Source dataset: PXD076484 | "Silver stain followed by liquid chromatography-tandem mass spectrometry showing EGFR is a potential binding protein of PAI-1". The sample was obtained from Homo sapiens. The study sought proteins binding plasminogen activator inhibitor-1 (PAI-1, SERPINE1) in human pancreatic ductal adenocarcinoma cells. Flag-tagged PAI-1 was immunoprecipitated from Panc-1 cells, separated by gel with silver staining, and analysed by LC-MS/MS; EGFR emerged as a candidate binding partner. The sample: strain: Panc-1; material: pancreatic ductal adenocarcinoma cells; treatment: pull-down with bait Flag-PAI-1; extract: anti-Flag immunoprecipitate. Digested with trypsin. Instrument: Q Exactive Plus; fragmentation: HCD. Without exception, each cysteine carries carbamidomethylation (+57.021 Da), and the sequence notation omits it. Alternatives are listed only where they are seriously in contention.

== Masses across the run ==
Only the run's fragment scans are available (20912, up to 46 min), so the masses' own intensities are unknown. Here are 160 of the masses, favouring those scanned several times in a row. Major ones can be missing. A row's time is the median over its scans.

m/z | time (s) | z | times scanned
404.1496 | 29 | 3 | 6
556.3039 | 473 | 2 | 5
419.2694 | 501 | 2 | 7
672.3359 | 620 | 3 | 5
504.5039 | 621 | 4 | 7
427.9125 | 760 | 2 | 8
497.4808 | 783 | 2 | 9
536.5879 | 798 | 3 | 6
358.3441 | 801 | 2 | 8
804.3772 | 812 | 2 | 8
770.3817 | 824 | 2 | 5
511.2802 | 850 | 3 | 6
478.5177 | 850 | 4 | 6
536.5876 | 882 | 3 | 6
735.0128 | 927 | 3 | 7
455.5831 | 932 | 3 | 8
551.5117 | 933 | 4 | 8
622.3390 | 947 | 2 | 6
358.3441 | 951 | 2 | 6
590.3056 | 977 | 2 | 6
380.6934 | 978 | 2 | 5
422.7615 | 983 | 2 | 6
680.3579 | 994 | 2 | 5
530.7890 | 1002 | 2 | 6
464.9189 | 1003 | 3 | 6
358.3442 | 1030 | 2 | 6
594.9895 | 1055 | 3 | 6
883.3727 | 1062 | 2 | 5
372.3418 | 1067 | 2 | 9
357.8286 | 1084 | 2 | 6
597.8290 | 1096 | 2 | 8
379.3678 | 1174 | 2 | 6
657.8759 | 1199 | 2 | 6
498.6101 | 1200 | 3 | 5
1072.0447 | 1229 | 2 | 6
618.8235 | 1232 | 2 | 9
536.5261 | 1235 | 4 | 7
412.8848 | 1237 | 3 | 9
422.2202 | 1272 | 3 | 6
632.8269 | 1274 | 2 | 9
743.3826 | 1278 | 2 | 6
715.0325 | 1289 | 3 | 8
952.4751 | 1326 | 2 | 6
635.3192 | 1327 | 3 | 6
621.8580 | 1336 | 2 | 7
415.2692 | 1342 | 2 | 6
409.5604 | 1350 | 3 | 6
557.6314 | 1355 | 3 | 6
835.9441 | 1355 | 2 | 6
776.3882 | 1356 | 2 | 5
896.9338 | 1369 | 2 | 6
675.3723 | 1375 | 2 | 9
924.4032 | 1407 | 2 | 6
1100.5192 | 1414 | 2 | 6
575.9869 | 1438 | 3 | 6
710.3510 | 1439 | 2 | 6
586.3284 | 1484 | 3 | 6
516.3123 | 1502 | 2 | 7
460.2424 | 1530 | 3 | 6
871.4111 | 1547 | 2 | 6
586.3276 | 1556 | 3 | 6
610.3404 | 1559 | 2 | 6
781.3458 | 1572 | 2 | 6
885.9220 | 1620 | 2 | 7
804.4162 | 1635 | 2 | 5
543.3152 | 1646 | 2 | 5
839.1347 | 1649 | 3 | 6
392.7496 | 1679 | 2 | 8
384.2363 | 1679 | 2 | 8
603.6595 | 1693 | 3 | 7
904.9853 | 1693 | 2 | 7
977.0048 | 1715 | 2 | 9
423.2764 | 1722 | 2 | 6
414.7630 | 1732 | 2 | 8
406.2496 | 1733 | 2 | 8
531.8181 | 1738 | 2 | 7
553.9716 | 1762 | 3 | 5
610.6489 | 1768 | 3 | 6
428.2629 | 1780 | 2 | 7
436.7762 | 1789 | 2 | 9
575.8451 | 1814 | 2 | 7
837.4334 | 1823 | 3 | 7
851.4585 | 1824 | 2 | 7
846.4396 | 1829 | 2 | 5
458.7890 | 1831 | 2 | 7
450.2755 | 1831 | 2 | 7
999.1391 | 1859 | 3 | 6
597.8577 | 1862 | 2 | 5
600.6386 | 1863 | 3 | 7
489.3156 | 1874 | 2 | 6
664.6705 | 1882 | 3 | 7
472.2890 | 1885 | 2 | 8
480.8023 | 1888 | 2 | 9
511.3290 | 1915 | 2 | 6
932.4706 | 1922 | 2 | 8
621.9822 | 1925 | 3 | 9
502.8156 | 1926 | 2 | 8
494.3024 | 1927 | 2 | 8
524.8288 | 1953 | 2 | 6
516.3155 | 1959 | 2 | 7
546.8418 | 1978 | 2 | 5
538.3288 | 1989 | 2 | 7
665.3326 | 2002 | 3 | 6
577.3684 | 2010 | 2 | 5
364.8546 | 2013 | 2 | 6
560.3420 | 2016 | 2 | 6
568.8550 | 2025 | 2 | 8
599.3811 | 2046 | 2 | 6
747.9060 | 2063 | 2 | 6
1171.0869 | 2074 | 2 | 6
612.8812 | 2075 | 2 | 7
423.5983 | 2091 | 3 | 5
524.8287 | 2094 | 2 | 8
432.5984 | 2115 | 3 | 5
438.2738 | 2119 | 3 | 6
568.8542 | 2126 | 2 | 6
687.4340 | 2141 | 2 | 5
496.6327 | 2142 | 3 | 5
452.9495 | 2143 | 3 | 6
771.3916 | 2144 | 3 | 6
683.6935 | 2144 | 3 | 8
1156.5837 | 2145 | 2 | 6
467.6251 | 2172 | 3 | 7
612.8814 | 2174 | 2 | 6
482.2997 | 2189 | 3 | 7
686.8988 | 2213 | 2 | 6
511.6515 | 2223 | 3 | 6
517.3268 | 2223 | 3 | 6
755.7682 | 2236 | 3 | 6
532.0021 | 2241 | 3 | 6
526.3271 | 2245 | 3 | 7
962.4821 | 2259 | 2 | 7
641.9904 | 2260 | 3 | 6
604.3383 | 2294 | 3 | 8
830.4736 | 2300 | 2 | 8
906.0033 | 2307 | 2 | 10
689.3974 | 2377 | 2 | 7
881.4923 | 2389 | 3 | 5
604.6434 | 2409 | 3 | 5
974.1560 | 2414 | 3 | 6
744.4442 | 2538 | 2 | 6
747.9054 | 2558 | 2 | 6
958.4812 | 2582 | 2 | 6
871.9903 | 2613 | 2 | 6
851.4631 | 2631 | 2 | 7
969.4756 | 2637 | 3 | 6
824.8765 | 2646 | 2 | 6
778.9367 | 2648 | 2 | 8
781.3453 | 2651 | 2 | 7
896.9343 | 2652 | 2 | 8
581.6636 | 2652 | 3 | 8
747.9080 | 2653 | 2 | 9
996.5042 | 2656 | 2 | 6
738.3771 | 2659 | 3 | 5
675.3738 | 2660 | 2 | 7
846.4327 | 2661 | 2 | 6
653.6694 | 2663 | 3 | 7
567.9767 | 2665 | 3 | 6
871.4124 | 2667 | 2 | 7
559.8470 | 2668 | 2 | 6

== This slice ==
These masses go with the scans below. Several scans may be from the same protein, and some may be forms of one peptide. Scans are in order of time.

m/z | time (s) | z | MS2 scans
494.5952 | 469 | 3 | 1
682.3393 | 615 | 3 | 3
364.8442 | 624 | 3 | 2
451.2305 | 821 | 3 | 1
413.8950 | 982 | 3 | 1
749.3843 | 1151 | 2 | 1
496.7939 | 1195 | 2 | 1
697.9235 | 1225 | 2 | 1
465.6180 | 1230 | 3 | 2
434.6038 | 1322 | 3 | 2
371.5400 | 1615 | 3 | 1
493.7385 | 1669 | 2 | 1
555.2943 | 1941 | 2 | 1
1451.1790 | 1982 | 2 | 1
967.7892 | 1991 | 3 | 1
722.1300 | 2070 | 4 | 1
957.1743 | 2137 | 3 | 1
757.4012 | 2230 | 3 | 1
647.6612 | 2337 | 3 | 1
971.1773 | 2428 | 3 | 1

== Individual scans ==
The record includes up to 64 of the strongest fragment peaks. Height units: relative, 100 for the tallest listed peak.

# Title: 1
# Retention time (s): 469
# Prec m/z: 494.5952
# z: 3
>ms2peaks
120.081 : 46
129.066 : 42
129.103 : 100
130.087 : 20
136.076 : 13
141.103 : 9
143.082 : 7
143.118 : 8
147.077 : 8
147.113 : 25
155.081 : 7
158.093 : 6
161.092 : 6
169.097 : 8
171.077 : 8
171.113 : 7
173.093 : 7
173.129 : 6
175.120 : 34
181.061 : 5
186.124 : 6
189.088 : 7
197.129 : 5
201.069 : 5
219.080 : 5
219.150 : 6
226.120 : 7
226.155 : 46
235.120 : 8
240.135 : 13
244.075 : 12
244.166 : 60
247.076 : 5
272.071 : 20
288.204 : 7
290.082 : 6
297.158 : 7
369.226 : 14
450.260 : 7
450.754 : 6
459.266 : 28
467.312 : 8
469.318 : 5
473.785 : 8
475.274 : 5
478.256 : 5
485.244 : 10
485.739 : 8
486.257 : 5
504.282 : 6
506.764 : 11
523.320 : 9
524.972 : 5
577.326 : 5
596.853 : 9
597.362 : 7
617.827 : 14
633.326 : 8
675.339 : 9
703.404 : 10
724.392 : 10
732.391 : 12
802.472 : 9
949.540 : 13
Interpretation: ECFVSRPHPKPK (prob. 0.99)
From: Antiviral innate immune response receptor RIG-I (RIGI, O95786)
Identified fragments: 120.081 (immonium F) | 129.103 (y1-H2O+) | 130.087 (y1-NH3+) | 147.113 (y1+) | 226.155 (y2-H2O+) | 244.166 (y2+) | 272.071 (b2-H2O+) | 290.082 (b2+) | 469.318 (y4+) | 473.785 (y8++) | 478.256 (internal SRPH) | 523.320 (y9++) | 596.853 (y10++)

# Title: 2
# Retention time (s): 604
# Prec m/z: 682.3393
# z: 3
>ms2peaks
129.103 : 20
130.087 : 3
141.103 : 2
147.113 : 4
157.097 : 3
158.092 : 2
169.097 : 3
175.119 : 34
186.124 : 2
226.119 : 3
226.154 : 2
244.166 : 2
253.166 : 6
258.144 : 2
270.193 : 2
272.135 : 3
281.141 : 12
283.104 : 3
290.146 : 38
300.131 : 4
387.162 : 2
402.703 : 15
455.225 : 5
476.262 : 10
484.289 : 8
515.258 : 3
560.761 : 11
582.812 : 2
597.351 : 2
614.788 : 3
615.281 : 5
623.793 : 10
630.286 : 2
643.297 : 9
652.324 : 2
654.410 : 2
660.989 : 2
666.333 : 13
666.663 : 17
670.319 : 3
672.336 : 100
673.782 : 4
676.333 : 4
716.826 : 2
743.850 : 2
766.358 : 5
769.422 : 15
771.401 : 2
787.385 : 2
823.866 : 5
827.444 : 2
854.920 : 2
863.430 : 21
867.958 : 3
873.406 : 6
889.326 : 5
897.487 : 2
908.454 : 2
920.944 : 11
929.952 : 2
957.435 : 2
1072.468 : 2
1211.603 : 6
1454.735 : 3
Interpretation: VTSLCSRIEQIQCYSAK as its M+2 isotope (prob. 0.45); else EEIVELMRDVSKEDHSK as its M+1 isotope (prob. 0.10); else other (prob. 0.45)
Another sequence also explains some of the peaks.
From: Nuclear pore complex protein Nup98-Nup96 (NUP98, P52948), if the peptide is right
Identified fragments under the best match: 129.103 (y1-H2O+) | 130.087 (y1-NH3+) | 147.113 (y1+) | 402.703 (b7++) | 515.258 (b9-NH3++) | 630.286 (b6-H2O+) | 787.385 (b7-NH3+)

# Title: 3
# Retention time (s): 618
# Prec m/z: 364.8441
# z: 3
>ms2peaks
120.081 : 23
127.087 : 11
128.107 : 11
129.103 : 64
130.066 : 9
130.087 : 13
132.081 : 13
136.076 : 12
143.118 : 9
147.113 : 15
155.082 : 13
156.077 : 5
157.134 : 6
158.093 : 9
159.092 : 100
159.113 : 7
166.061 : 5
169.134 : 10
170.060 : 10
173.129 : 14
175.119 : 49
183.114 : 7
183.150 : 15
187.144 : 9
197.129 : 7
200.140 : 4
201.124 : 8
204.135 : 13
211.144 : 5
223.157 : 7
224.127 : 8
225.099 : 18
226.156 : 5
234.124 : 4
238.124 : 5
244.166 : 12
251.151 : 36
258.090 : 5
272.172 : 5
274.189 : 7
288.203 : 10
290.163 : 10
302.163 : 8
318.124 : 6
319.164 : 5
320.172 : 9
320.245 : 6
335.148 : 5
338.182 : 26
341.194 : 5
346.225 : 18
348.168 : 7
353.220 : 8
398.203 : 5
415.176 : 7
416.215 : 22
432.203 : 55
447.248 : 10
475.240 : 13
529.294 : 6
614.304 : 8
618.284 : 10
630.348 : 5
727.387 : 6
Interpretation: HSIHWPCR (prob. 0.99)
From: X-ray repair cross-complementing protein 5 (XRCC5, P13010)
Identified fragments: 158.093 (y1-NH3+) | 159.092 (immonium W) | 175.119 (y1+) | 225.099 (b2+) | 238.124 (b4++) | 318.124 (y2-NH3+) | 320.172 (b3-H2O+) | 335.148 (y2+) | 338.182 (b3+) | 415.176 (y3-NH3+) | 432.203 (y3+) | 447.248 (a4+) | 475.240 (b4+) | 618.284 (y4+)

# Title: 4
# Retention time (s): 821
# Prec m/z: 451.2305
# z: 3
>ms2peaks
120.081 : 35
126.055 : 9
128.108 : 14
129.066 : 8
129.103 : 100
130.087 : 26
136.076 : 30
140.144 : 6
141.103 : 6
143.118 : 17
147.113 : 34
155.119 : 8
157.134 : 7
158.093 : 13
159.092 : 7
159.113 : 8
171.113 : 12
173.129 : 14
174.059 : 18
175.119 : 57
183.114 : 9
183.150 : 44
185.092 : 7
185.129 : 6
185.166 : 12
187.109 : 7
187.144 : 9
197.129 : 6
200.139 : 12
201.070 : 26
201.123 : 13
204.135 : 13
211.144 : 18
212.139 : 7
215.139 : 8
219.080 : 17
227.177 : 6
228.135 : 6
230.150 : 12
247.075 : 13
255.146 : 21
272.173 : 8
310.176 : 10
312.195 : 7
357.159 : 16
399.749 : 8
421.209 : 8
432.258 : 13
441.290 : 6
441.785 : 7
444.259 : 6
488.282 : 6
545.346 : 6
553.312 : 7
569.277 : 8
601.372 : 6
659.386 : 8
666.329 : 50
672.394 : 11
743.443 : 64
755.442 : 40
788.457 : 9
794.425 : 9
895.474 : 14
Interpretation: MDPLTKPMQYK (prob. 0.99)
From: Ubiquitin carboxyl-terminal hydrolase 15 (USP15, Q9Y4E8)
Identified fragments: 129.103 (y1-H2O+) | 130.087 (y1-NH3+) | 136.076 (immonium Y) | 147.113 (y1+) | 219.080 (a2+) | 247.075 (b2+) | 310.176 (y2+) | 312.195 (internal PLT) | 357.159 (internal PMQ) | 421.209 (y3-NH3+) | 553.312 (y9++) | 569.277 (y4+) | 666.329 (y5+) | 794.425 (y6+) | 895.474 (y7+)

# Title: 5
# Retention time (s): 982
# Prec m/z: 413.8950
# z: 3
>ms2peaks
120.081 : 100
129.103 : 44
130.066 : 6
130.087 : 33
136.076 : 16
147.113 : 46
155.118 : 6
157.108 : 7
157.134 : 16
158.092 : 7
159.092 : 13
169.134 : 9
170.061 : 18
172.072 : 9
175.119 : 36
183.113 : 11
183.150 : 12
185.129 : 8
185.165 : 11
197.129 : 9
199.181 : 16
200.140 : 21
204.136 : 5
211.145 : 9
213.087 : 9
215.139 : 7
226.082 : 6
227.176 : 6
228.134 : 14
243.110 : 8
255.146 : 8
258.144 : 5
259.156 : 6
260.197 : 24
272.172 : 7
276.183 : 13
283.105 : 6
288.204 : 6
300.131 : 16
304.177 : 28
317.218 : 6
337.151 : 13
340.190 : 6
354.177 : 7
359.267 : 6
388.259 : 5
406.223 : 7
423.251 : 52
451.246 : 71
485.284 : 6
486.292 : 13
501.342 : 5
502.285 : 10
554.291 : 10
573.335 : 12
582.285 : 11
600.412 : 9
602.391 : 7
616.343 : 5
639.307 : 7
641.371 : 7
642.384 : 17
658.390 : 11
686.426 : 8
Interpretation: RFFMGNQVLK (prob. 0.99)
From: X-ray repair cross-complementing protein 5 (XRCC5, P13010)
Identified fragments: 120.081 (immonium F) | 129.103 (y1-H2O+) | 130.087 (y1-NH3+) | 147.113 (y1+) | 172.072 (internal GN) | 200.140 (internal QV-CO) | 228.134 (internal QV) | 243.110 (internal NQ) | 260.197 (y2+) | 276.183 (a2+) | 300.131 (internal GNQ) | 304.177 (b2+) | 359.267 (y3+) | 423.251 (a3+) | 451.246 (b3+) | 554.291 (a4+) | 582.285 (b4+) | 639.307 (b5+) | 658.390 (y6+)

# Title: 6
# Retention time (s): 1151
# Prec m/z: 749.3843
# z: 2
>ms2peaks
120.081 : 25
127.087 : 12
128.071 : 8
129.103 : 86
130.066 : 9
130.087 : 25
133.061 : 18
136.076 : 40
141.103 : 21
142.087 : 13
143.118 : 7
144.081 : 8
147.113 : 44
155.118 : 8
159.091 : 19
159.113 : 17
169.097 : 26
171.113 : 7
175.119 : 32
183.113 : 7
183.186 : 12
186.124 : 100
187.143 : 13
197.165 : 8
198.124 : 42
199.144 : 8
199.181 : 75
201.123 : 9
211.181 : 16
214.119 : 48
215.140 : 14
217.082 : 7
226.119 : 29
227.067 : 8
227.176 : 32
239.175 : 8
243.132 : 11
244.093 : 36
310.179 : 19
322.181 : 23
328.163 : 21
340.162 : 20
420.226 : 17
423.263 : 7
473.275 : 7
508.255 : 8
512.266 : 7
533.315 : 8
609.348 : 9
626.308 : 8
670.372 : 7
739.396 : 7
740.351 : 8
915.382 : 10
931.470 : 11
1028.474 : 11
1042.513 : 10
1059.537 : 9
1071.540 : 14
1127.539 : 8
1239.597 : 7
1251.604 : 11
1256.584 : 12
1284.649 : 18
Interpretation: KIEVLYEDEGFR (prob. 0.90)
From: 26S proteasome non-ATPase regulatory subunit 1 (PSMD1, Q99460)
Identified fragments: 120.081 (immonium F) | 136.076 (immonium Y) | 175.119 (y1+) | 508.255 (y4+) | 915.382 (y7+) | 1028.474 (y8+) | 1127.539 (y9+) | 1256.584 (y10+)

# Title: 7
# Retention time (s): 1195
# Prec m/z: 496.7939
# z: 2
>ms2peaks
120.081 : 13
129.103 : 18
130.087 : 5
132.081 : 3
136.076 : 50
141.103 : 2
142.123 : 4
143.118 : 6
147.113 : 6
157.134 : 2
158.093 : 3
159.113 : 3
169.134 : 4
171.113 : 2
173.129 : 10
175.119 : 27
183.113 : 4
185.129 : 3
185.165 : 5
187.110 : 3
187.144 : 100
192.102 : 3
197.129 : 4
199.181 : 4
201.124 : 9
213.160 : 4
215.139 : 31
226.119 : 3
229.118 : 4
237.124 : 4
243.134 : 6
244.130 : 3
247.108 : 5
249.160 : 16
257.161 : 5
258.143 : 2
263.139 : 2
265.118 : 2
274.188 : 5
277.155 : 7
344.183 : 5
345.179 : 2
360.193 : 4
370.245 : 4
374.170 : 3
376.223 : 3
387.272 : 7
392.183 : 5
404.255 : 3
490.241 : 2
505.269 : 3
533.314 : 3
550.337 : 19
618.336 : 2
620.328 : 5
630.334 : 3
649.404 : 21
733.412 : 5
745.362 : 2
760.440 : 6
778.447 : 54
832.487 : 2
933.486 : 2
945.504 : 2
Interpretation: TLEVYLVR (prob. 0.99)
From: Ubiquitin carboxyl-terminal hydrolase 15 (USP15, Q9Y4E8)
Identified fragments: 136.076 (immonium Y) | 158.093 (y1-NH3+) | 175.119 (y1+) | 185.165 (internal LV-CO) | 187.144 (a2+) | 197.129 (b2-H2O+) | 201.124 (internal EV-CO) | 213.160 (internal LV) | 215.139 (b2+) | 229.118 (internal EV) | 243.134 (internal LE) | 249.160 (internal YL-CO) | 257.161 (y2-NH3+) | 263.139 (internal VY) | 274.188 (y2+) | 277.155 (internal YL) | 344.183 (b3+) | 370.245 (y3-NH3+) | 374.170 (internal EVY-H2O) | 376.223 (internal VYL) | 387.272 (y3+) | 392.183 (internal EVY) | 505.269 (internal LEVY) | 533.314 (y4-NH3+) | 550.337 (y4+) | 649.404 (y5+) | 760.440 (y6-H2O+) | 778.447 (y6+)

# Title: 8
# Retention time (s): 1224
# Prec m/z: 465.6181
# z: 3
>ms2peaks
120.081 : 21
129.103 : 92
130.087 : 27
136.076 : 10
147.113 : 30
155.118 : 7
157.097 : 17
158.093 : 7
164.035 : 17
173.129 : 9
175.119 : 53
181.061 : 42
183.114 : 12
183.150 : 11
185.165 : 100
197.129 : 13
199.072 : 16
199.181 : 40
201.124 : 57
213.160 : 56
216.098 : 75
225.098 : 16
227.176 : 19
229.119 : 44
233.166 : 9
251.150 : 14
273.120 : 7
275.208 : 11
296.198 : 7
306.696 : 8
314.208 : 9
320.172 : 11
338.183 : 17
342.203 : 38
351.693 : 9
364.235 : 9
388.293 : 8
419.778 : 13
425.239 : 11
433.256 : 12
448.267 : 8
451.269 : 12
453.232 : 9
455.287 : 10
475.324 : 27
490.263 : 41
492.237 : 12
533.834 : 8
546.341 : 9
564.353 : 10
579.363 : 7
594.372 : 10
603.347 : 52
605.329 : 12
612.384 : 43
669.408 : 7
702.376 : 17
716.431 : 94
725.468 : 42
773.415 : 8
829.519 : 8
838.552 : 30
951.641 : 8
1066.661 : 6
Interpretation: SQLDIIIHSLKK (prob. 0.99)
From: X-ray repair cross-complementing protein 5 (XRCC5, P13010)
Identified fragments: 129.103 (y1-H2O+) | 130.087 (y1-NH3+) | 147.113 (y1+) | 199.072 (b2-NH3+) | 216.098 (b2+) | 275.208 (y2+) | 306.696 (y5++) | 320.172 (internal IHS-H2O) | 338.183 (internal IHS) | 342.203 (internal LDI) | 364.235 (internal IIH) | 388.293 (y3+) | 419.778 (y7++) | 451.269 (internal IIHS) | 455.287 (internal LDII) | 475.324 (y4+) | 533.834 (y9++) | 594.372 (y5-H2O+) | 612.384 (y5+) | 725.468 (y6+) | 838.552 (y7+) | 951.641 (y8+) | 1066.661 (y9+)
Another precursor seems to contribute: VIILSLDR, charge 2, m/z 464.80; its peaks: 175.119 (y1+) | 213.160 (b2+) | 490.263 (y4+) | 603.347 (y5+) | 716.431 (y6+) | 829.519 (y7+)

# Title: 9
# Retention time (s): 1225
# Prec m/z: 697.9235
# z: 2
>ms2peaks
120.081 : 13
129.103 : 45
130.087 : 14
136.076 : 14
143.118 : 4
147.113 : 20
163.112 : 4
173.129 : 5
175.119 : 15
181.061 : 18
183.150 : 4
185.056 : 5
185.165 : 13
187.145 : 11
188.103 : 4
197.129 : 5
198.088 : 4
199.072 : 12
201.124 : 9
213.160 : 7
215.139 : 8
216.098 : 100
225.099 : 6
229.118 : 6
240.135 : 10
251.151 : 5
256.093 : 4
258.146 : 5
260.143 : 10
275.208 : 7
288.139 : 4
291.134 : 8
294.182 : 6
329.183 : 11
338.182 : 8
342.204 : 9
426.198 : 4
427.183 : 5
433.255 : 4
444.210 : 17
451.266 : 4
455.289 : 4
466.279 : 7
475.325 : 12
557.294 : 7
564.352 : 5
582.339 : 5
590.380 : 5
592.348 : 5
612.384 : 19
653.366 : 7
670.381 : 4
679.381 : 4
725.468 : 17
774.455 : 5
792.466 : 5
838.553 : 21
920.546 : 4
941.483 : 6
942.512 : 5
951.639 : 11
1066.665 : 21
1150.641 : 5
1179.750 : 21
The same neutral mass as scan 8, in a different charge state and at about the same time. The peaks in common include that scan's y1+, y2+, y4+, y5+, y6+, y7+, y8+ and y9+.
Interpretation: SQLDIIIHSLKK (prob. 0.99)
From: X-ray repair cross-complementing protein 5 (XRCC5, P13010)
Identified fragments: 129.103 (y1-H2O+) | 130.087 (y1-NH3+) | 147.113 (y1+) | 173.129 (internal SL-CO) | 188.103 (a2+) | 198.088 (b2-H2O+) | 199.072 (b2-NH3+) | 201.124 (internal SL) | 216.098 (b2+) | 225.099 (internal HS) | 229.118 (internal LD) | 251.151 (internal IH) | 275.208 (y2+) | 329.183 (b3+) | 338.182 (internal IHS) | 342.204 (internal LDI) | 426.198 (b4-H2O+) | 427.183 (b4-NH3+) | 444.210 (b4+) | 451.266 (internal IIHS) | 455.289 (internal LDII) | 466.279 (internal HSLK) | 475.325 (y4+) | 557.294 (b5+) | 590.380 (y10++) | 612.384 (y5+) | 670.381 (b6+) | 725.468 (y6+) | 838.553 (y7+) | 951.639 (y8+) | 1066.665 (y9+) | 1179.750 (y10+)

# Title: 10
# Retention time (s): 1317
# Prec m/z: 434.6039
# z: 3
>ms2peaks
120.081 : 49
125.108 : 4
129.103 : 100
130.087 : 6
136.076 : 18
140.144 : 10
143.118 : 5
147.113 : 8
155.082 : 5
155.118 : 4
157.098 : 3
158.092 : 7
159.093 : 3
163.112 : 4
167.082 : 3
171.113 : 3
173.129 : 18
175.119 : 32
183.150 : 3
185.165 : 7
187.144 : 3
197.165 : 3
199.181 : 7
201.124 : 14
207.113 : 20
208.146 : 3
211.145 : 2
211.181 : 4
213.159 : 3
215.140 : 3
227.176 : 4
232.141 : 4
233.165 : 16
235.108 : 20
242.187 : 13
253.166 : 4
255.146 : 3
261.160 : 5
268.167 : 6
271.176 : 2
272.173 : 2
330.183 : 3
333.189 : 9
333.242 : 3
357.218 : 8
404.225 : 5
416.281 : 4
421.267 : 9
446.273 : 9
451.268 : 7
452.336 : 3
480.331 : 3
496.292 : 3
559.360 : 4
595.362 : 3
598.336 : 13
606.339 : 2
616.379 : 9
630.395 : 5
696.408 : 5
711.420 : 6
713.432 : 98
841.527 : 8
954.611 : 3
Interpretation: LSFLKPGILTGR (prob. 0.99)
From: Antiviral innate immune response receptor RIG-I (RIGI, O95786)
Identified fragments: 120.081 (immonium F) | 143.118 (internal GI-CO) | 155.082 (internal PG) | 158.092 (y1-NH3+) | 171.113 (internal GI) | 173.129 (a2+) | 175.119 (y1+) | 187.144 (internal LT-CO) | 199.181 (internal IL-CO) | 201.124 (b2+) | 207.113 (internal SF-CO) | 215.140 (internal LT) | 227.176 (internal IL) | 232.141 (y2+) | 233.165 (internal FL-CO) | 235.108 (internal SF) | 242.187 (internal LK) | 261.160 (internal FL) | 268.167 (internal PGI) | 271.176 (y5-H2O++) | 330.183 (b3-H2O+) | 333.189 (y3+) | 357.218 (y7++) | 421.267 (y8++) | 446.273 (y4+) | 559.360 (y5+) | 616.379 (y6+) | 696.408 (y7-NH3+) | 713.432 (y7+) | 841.527 (y8+) | 954.611 (y9+)

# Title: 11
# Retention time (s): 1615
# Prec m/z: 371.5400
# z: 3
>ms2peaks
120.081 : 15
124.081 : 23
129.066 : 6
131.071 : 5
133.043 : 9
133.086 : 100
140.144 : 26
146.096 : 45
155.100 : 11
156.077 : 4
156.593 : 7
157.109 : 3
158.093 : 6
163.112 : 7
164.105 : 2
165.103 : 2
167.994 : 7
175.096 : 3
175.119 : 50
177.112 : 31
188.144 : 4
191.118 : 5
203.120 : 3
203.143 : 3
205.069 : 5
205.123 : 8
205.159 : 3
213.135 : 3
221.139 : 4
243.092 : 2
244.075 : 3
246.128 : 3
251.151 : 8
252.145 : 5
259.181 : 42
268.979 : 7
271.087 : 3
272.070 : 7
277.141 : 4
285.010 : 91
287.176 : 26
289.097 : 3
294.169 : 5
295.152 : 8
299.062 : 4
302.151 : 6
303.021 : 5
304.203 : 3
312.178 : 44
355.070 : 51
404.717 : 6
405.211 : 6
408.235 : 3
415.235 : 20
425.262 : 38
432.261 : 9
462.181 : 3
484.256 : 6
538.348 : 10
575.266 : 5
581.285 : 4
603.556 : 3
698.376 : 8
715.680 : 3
Interpretation: (+26.02)-LFQCLLHR (prob. 0.90)
From: X-ray repair cross-complementing protein 5 (XRCC5, P13010)
Identified fragments: 120.081 (immonium F) | 133.043 (immonium C(cam)) | 156.593 (y2++) | 157.109 (y1-H2O+) | 158.093 (y1-NH3+) | 175.119 (y1+) | 213.135 (y3++) | 259.181 (a2+) | 287.176 (b2+) | 294.169 (y2-H2O+) | 295.152 (y2-NH3+) | 312.178 (y2+) | 405.211 (y6-NH3++) | 408.235 (y3-NH3+) | 415.235 (b3+) | 425.262 (y3+) | 538.348 (y4+) | 575.266 (b4+) | 698.376 (y5+)

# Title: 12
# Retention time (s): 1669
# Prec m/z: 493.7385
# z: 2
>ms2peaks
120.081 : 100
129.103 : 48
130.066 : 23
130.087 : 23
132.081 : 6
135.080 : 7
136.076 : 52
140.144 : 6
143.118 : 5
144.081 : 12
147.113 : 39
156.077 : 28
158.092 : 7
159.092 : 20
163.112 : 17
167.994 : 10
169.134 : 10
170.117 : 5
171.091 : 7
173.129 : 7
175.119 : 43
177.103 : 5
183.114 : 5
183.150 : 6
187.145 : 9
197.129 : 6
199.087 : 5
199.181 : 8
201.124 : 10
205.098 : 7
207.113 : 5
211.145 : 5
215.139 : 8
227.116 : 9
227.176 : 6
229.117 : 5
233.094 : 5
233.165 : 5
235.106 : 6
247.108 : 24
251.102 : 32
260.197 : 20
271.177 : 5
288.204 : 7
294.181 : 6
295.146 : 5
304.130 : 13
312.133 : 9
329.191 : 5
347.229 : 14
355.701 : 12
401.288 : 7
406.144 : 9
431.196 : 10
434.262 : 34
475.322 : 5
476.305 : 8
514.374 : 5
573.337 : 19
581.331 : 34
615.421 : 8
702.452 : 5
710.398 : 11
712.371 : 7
Interpretation: (-17.03)-QYMFSSLK (prob. 0.99)
From: X-ray repair cross-complementing protein 5 (XRCC5, P13010)
Identified fragments: 120.081 (immonium F) | 129.103 (y1-H2O+) | 130.087 (y1-NH3+) | 136.076 (immonium Y) | 147.113 (y1+) | 247.108 (a2+) | 260.197 (y2+) | 347.229 (y3+) | 406.144 (b3+) | 434.262 (y4+) | 581.331 (y5+) | 712.371 (y6+)

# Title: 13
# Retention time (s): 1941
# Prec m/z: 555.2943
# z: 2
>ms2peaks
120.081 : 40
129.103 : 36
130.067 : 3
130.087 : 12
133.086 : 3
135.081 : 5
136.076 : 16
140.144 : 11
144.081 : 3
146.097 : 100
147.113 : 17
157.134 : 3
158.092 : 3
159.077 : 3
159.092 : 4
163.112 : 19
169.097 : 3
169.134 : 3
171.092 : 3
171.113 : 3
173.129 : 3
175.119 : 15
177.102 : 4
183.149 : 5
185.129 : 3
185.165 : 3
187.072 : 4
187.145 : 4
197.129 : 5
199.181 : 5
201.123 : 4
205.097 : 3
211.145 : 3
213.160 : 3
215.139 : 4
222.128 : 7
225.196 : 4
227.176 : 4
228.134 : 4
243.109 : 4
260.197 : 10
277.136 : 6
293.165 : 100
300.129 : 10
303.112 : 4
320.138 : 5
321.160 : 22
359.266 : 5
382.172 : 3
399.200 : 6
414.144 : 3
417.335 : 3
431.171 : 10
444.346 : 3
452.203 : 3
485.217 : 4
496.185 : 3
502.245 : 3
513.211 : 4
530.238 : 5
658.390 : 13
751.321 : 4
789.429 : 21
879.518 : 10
Compared with scan 5, the neutral mass is about 130.09 Da lighter. Recurring here: scan 5's y1+, y2+, y3+ and y6+. Shifted by that mass: scan 5's b3+ to 321.160 (b2+ here), b4+ to 452.203 (b3+ here).
Interpretation: (+26.02)-FFMGNQVLK (prob. 0.85); else other (prob. 0.15)
From: X-ray repair cross-complementing protein 5 (XRCC5, P13010)
Identified fragments: 120.081 (immonium F) | 129.103 (y1-H2O+) | 130.087 (y1-NH3+) | 146.097 (a1+) | 147.113 (y1+) | 185.165 (internal VL-CO) | 213.160 (internal VL) | 228.134 (internal QV) | 243.109 (internal NQ) | 260.197 (y2+) | 293.165 (a2+) | 300.129 (internal GNQ) | 303.112 (internal MGN) | 321.160 (b2+) | 359.266 (y3+) | 399.200 (internal GNQV) | 431.171 (internal MGNQ) | 452.203 (b3+) | 658.390 (y6+) | 751.321 (b6+) | 789.429 (y7+)

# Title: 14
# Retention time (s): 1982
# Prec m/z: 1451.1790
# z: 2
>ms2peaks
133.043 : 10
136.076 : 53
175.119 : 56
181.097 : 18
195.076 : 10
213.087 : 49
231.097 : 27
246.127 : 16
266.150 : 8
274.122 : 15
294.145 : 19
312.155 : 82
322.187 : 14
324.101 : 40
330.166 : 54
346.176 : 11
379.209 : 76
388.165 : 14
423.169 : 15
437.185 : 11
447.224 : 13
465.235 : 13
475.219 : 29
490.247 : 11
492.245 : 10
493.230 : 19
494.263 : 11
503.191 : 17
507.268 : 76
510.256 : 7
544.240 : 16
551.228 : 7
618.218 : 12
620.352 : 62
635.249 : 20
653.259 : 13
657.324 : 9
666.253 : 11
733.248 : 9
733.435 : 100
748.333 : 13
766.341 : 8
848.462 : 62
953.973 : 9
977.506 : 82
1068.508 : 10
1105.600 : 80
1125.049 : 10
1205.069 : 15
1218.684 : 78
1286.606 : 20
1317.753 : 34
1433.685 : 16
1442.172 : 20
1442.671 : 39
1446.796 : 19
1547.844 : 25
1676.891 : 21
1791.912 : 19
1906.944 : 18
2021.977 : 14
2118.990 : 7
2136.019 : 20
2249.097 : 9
Interpretation: ETVYCLNDDDETEVLKEDIIQGFR (prob. 0.99)
From: X-ray repair cross-complementing protein 5 (XRCC5, P13010)
Identified fragments: 133.043 (immonium C(cam)) | 136.076 (immonium Y) | 175.119 (y1+) | 213.087 (b2-H2O+) | 231.097 (b2+) | 246.127 (internal CL-CO) | 274.122 (internal CL) | 312.155 (b3-H2O+) | 322.187 (y2+) | 324.101 (internal YC) | 330.166 (b3+) | 379.209 (y3+) | 388.165 (internal CLN) | 423.169 (internal VYC) | 437.185 (internal YCL) | 465.235 (a4+) | 475.219 (b4-H2O+) | 493.230 (b4+) | 503.191 (internal CLND) | 507.268 (y4+) | 551.228 (internal YCLN) | 620.352 (y5+) | 635.249 (b5-H2O+) | 653.259 (b5+) | 733.435 (y6+) | 748.333 (b6-H2O+) | 766.341 (b6+) | 848.462 (y7+) | 953.973 (y16++) | 977.506 (y8+) | 1068.508 (y18++) | 1105.600 (y9+) | 1125.049 (y19++) | 1205.069 (y20++) | 1218.684 (y10+) | 1286.606 (y21++) | 1317.753 (y11+) | 1442.172 (p-H2O++) | 1442.671 (p-NH3++) | 1446.796 (y12+) | 1547.844 (y13+) | 1676.891 (y14+) | 1791.912 (y15+) | 1906.944 (y16+) | 2021.977 (y17+) | 2118.990 (y18-NH3+) | 2136.019 (y18+) | 2249.097 (y19+)

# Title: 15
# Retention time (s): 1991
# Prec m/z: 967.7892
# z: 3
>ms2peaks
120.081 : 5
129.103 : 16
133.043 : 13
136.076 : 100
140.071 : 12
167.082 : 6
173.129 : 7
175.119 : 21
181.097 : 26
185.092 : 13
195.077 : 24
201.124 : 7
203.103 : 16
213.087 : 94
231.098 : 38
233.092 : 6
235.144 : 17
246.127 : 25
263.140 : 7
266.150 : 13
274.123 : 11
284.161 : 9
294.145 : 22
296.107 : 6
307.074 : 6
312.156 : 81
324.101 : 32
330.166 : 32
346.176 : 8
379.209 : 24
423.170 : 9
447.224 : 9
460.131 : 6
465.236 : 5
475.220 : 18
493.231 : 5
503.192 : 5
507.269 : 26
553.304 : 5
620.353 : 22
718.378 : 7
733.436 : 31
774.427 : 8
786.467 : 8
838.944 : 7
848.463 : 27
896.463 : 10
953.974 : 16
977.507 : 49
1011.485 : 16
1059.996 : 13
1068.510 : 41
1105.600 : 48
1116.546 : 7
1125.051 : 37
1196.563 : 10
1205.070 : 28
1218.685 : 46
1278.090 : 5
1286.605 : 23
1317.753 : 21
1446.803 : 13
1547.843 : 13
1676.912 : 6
Same neutral mass as scan 14, in a different charge state and at about the same time. The peaks in common include that scan's y11+, y12+, y13+, y16++, y18++, y19++, y20++ and y21++.
Interpretation: ETVYCLNDDDETEVLKEDIIQGFR (prob. 0.99)
From: X-ray repair cross-complementing protein 5 (XRCC5, P13010)
Identified fragments: 120.081 (immonium F) | 133.043 (immonium C(cam)) | 136.076 (immonium Y) | 173.129 (internal TV-CO) | 175.119 (y1+) | 201.124 (internal TV) | 203.103 (a2+) | 213.087 (b2-H2O+) | 231.098 (b2+) | 235.144 (internal VY-CO) | 246.127 (internal CL-CO) | 263.140 (internal VY) | 274.123 (internal CL) | 296.107 (internal YC-CO) | 312.156 (b3-H2O+) | 324.101 (internal YC) | 330.166 (b3+) | 379.209 (y3+) | 423.170 (internal VYC) | 460.131 (internal NDDD) | 465.236 (a4+) | 475.220 (b4-H2O+) | 493.231 (b4+) | 503.192 (internal CLND) | 507.269 (y4+) | 553.304 (y9++) | 620.353 (y5+) | 733.436 (y6+) | 774.427 (y13++) | 838.944 (y14++) | 848.463 (y7+) | 896.463 (y15++) | 953.974 (y16++) | 977.507 (y8+) | 1011.485 (y17++) | 1059.996 (y18-NH3++) | 1068.510 (y18++) | 1105.600 (y9+) | 1116.546 (y19-NH3++) | 1125.051 (y19++) | 1196.563 (y20-NH3++) | 1205.070 (y20++) | 1218.685 (y10+) | 1278.090 (y21-NH3++) | 1286.605 (y21++) | 1317.753 (y11+) | 1446.803 (y12+) | 1547.843 (y13+)

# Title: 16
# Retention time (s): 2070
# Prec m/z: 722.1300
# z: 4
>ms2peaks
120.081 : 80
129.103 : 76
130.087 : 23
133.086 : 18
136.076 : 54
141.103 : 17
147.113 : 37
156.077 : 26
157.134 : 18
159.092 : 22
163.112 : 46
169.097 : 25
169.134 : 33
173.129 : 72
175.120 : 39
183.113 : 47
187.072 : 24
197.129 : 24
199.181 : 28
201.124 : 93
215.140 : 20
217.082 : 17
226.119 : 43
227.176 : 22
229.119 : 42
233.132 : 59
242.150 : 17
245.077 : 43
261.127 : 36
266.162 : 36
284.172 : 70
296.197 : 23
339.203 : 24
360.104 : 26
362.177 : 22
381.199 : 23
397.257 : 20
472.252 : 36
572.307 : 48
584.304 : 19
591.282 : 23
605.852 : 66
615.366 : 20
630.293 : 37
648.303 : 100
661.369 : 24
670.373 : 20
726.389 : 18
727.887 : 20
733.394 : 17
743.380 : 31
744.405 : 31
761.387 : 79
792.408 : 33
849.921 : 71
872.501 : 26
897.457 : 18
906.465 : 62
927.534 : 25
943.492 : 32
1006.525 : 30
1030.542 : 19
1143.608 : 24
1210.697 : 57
Interpretation: M(+15.99)ITSAAGIISLLDEDEPQLKEFALHK (prob. 0.99)
From: 26S proteasome non-ATPase regulatory subunit 1 (PSMD1, Q99460)
Identified fragments: 120.081 (immonium F) | 129.103 (y1-H2O+) | 130.087 (y1-NH3+) | 147.113 (y1+) | 173.129 (internal IS-CO) | 183.113 (internal IS-H2O) | 197.129 (b2-CH4SO+) | 199.181 (internal II-CO) | 201.124 (internal IS) | 215.140 (internal IT) | 217.082 (internal DE-CO) | 226.119 (internal PQ) | 227.176 (internal II) | 229.119 (internal LD) | 233.132 (a2+) | 242.150 (internal QL) | 245.077 (internal DE) | 261.127 (b2+) | 266.162 (y2-H2O+) | 284.172 (y2+) | 339.203 (internal PQL) | 360.104 (internal DED) | 362.177 (b3+) | 397.257 (y3+) | 584.304 (b7-CH4SO+) | 591.282 (b6+) | 605.852 (y10++) | 615.366 (y5+) | 630.293 (b7-H2O+) | 648.303 (b7+) | 661.369 (y11-H2O++) | 670.373 (y11++) | 726.389 (y6-H2O+) | 727.887 (y12++) | 733.394 (a8+) | 743.380 (b8-H2O+) | 744.405 (y6+) | 761.387 (b8+) | 792.408 (y13++) | 849.921 (y14++) | 872.501 (y7+) | 897.457 (y15-H2O++) | 906.465 (y15++) | 943.492 (b10-H2O+) | 1006.525 (y17++) | 1210.697 (y10+)

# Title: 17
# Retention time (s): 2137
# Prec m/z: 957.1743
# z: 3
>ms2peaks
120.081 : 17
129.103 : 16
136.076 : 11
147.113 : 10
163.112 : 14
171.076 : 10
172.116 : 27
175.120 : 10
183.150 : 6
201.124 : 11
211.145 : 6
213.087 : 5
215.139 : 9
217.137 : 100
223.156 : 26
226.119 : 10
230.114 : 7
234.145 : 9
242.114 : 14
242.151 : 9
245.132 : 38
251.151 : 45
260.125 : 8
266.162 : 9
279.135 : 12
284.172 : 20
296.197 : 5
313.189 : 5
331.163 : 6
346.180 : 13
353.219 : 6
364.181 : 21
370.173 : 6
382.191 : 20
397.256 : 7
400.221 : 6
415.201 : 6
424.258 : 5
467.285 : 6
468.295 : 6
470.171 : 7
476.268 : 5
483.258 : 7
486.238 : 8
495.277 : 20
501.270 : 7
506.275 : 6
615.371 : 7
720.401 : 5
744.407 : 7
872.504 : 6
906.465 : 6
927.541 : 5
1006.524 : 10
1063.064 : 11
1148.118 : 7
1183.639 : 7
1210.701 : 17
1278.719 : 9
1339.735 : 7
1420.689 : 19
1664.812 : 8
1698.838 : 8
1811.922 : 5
Against scan 16, this peptide measures about 15.99 Da lighter. Shared peaks include scan 16's y1+, y2+, y3+, y6+, y7+, y10+, y15++ and y17++. Moved by the same mass: that scan's b2+ to 245.132, b3+ to 346.180.
Interpretation: MITSAAGIISLLDEDEPQLKEFALHK (prob. 0.99)
From: 26S proteasome non-ATPase regulatory subunit 1 (PSMD1, Q99460)
Identified fragments: 120.081 (immonium F) | 129.103 (y1-H2O+) | 147.113 (y1+) | 201.124 (internal IS) | 215.139 (internal IT) | 217.137 (a2+) | 226.119 (internal PQ) | 230.114 (internal SAA) | 242.114 (internal TSA-H2O) | 242.151 (internal QL) | 245.132 (b2+) | 260.125 (internal TSA) | 266.162 (y2-H2O+) | 284.172 (y2+) | 313.189 (internal AAGI) | 331.163 (internal TSAA) | 346.180 (b3+) | 397.256 (y3+) | 415.201 (b4-H2O+) | 468.295 (y4+) | 486.238 (b5-H2O+) | 744.407 (y6+) | 872.504 (y7+) | 906.465 (y15++) | 1006.524 (y17++) | 1063.064 (y18++) | 1148.118 (y20++) | 1183.639 (y21++) | 1210.701 (y10+) | 1339.735 (y11+) | 1698.838 (y14+) | 1811.922 (y15+)
Another precursor seems to contribute: HLMLPDFDLLEDIESK, charge 2, m/z 957.98; its peaks: 234.145 (y2+) | 251.151 (b2+) | 382.191 (b3+) | 495.277 (b4+) | 1420.689 (y12+) | 1664.812 (y14+)

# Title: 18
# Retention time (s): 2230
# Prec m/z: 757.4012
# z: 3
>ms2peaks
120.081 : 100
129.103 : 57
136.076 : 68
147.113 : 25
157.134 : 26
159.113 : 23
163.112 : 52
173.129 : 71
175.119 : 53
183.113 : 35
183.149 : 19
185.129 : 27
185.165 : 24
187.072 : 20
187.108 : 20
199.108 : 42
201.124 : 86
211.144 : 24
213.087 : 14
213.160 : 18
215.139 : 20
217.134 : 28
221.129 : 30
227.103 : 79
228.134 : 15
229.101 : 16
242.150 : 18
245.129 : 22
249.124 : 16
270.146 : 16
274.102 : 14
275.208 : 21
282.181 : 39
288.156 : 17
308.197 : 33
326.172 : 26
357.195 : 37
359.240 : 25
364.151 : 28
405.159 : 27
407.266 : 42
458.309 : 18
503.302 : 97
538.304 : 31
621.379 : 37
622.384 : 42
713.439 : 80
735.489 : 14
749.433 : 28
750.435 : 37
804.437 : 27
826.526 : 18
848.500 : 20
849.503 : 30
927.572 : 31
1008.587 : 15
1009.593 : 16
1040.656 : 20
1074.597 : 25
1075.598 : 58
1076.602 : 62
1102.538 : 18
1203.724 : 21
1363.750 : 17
Interpretation: ISVTFDPFCYLTLPLPMKK (prob. 0.90)
From: Ubiquitin carboxyl-terminal hydrolase 15 (USP15, Q9Y4E8)
Identified fragments: 120.081 (immonium F) | 129.103 (y1-H2O+) | 136.076 (immonium Y) | 147.113 (y1+) | 173.129 (a2+) | 183.113 (b2-H2O+) | 201.124 (b2+) | 270.146 (internal SVT-H2O) | 275.208 (y2+) | 282.181 (b3-H2O+) | 288.156 (internal SVT) | 308.197 (internal PLP) | 357.195 (internal PMK) | 364.151 (internal TFD) | 405.159 (internal PFC) | 503.302 (y4+) | 713.439 (y6+) | 804.437 (y13++) | 826.526 (y7+) | 927.572 (y8+) | 1040.656 (y9+) | 1203.724 (y10+) | 1363.750 (y11+)

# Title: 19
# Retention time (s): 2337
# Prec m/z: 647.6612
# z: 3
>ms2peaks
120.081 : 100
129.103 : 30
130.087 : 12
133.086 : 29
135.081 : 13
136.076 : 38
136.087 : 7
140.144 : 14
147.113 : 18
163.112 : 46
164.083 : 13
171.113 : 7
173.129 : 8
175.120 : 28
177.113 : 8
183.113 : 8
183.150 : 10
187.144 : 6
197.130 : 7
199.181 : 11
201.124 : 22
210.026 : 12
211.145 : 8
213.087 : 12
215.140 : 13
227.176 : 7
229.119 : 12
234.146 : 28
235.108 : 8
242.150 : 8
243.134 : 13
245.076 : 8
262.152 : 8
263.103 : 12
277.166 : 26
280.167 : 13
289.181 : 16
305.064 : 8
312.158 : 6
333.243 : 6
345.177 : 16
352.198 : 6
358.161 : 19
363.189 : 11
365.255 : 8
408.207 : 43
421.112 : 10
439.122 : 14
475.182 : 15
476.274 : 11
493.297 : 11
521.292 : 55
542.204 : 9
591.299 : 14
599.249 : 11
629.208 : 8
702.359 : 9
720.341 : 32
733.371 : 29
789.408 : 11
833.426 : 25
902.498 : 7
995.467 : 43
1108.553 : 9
Interpretation: (+26.02)-HLMLPDFDLLEDIESK (prob. 0.90)
From: X-ray repair cross-complementing protein 5 (XRCC5, P13010)
Identified fragments: 120.081 (immonium F) | 129.103 (y1-H2O+) | 130.087 (y1-NH3+) | 136.087 (a1+) | 147.113 (y1+) | 164.083 (b1+) | 183.150 (internal LP-CO) | 199.181 (internal LL-CO) | 201.124 (internal DL-CO) | 211.145 (internal LP) | 213.087 (internal PD) | 215.140 (internal LE-CO) | 227.176 (internal LL) | 229.119 (internal DL) | 234.146 (y2+) | 235.108 (internal DF-CO) | 243.134 (internal LE) | 245.076 (internal ED) | 263.103 (internal DF) | 277.166 (b2+) | 345.177 (y3-H2O+) | 358.161 (internal LED) | 363.189 (y3+) | 408.207 (b3+) | 475.182 (internal PDFD) | 476.274 (y4+) | 493.297 (a4+) | 521.292 (b4+) | 591.299 (y5+) | 720.341 (y6+) | 733.371 (b6+) | 833.426 (y7+) | 995.467 (b8+) | 1108.553 (b9+)

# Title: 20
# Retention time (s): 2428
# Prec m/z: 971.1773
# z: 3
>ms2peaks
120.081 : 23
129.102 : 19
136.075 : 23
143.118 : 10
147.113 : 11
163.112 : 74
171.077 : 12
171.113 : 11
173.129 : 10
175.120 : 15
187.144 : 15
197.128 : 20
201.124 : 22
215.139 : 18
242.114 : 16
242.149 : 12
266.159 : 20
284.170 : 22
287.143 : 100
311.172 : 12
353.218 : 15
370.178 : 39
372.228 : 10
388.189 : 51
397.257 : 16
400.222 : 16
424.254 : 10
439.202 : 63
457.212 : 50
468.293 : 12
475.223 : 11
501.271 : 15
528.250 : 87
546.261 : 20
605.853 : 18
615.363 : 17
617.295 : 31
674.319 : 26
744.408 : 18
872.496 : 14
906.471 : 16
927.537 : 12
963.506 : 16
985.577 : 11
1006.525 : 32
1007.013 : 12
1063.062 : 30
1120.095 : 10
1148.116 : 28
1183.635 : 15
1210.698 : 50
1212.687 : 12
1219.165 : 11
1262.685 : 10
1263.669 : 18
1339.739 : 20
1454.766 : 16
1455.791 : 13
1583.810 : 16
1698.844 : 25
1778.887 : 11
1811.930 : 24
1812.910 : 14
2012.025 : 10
Against scan 17, the neutral mass is about 42.01 Da heavier. Shared peaks include scan 17's y11+, y14+, y15+, y15++, y17++, y18++, y20++ and y21++. Shifted by that mass: that scan's b2+ to 287.143, b3+ to 388.189.
Interpretation: (+42.01)-MITSAAGIISLLDEDEPQLKEFALHK (prob. 0.99)
From: 26S proteasome non-ATPase regulatory subunit 1 (PSMD1, Q99460)
Identified fragments: 120.081 (immonium F) | 129.102 (y1-H2O+) | 143.118 (internal GI-CO) | 147.113 (y1+) | 171.113 (internal GI) | 173.129 (internal IS-CO) | 187.144 (internal IT-CO) | 197.128 (internal IT-H2O) | 201.124 (internal IS) | 215.139 (internal IT) | 242.149 (internal QL) | 266.159 (y2-H2O+) | 284.170 (y2+) | 287.143 (b2+) | 370.178 (b3-H2O+) | 388.189 (b3+) | 397.257 (y3+) | 457.212 (b4-H2O+) | 468.293 (y4+) | 475.223 (b4+) | 528.250 (b5-H2O+) | 546.261 (b5+) | 605.853 (y10++) | 615.363 (y5+) | 617.295 (b6+) | 674.319 (b7+) | 744.408 (y6+) | 872.496 (y7+) | 906.471 (y15++) | 985.577 (y8+) | 1006.525 (y17++) | 1063.062 (y18++) | 1148.116 (y20++) | 1183.635 (y21++) | 1210.698 (y10+) | 1219.165 (y22++) | 1262.685 (y23++) | 1339.739 (y11+) | 1454.766 (y12+) | 1583.810 (y13+) | 1698.844 (y14+) | 1811.930 (y15+) | 2012.025 (y17+)

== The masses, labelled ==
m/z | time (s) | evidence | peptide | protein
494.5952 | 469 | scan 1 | ECFVSRPHPKPK | RIGI
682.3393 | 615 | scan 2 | VTSLCSRIEQIQCYSAK as its M+2 isotope (only a guess) | NUP98, if the peptide is right
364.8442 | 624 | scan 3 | HSIHWPCR | XRCC5
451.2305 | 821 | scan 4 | MDPLTKPMQYK | USP15
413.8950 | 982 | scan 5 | RFFMGNQVLK | XRCC5
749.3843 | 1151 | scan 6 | KIEVLYEDEGFR | PSMD1
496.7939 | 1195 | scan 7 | TLEVYLVR | USP15
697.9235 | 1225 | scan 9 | SQLDIIIHSLKK | XRCC5
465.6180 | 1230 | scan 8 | SQLDIIIHSLKK | XRCC5
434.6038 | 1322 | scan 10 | LSFLKPGILTGR | RIGI
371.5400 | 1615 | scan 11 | (+26.02)-LFQCLLHR | XRCC5
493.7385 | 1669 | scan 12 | (-17.03)-QYMFSSLK | XRCC5
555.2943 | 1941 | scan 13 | (+26.02)-FFMGNQVLK | XRCC5
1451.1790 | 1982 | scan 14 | ETVYCLNDDDETEVLKEDIIQGFR | XRCC5
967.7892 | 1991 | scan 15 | ETVYCLNDDDETEVLKEDIIQGFR | XRCC5
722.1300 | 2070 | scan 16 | M(+15.99)ITSAAGIISLLDEDEPQLKEFALHK | PSMD1
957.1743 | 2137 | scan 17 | MITSAAGIISLLDEDEPQLKEFALHK | PSMD1
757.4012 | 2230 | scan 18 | ISVTFDPFCYLTLPLPMKK | USP15
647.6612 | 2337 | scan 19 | (+26.02)-HLMLPDFDLLEDIESK | XRCC5
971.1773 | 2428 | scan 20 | (+42.01)-MITSAAGIISLLDEDEPQLKEFALHK | PSMD1

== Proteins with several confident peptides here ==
- Scans 1 and 10: 2 peptides of Antiviral innate immune response receptor RIG-I (RIGI, O95786). These scans cover residues 653-664 and 840-851 of its 925 residues.
- Scans 3, 5, 8, 9, 11, 12, 13, 14, 15 and 19: 8 peptides of X-ray repair cross-complementing protein 5 (XRCC5, P13010). These scans cover residues 82-97, 145-156, 243-250, 292-315, 354-363, 432-439 and 490-497 of its 732 residues.
- Scans 4, 7 and 18: 3 peptides of Ubiquitin carboxyl-terminal hydrolase 15 (USP15, Q9Y4E8). These scans cover residues 454-472 and 475-493 of its 981 residues.
- Scans 6, 16, 17 and 20: 2 peptides of 26S proteasome non-ATPase regulatory subunit 1 (PSMD1, Q99460). These scans cover residues 1-26 and 44-55 of its 953 residues.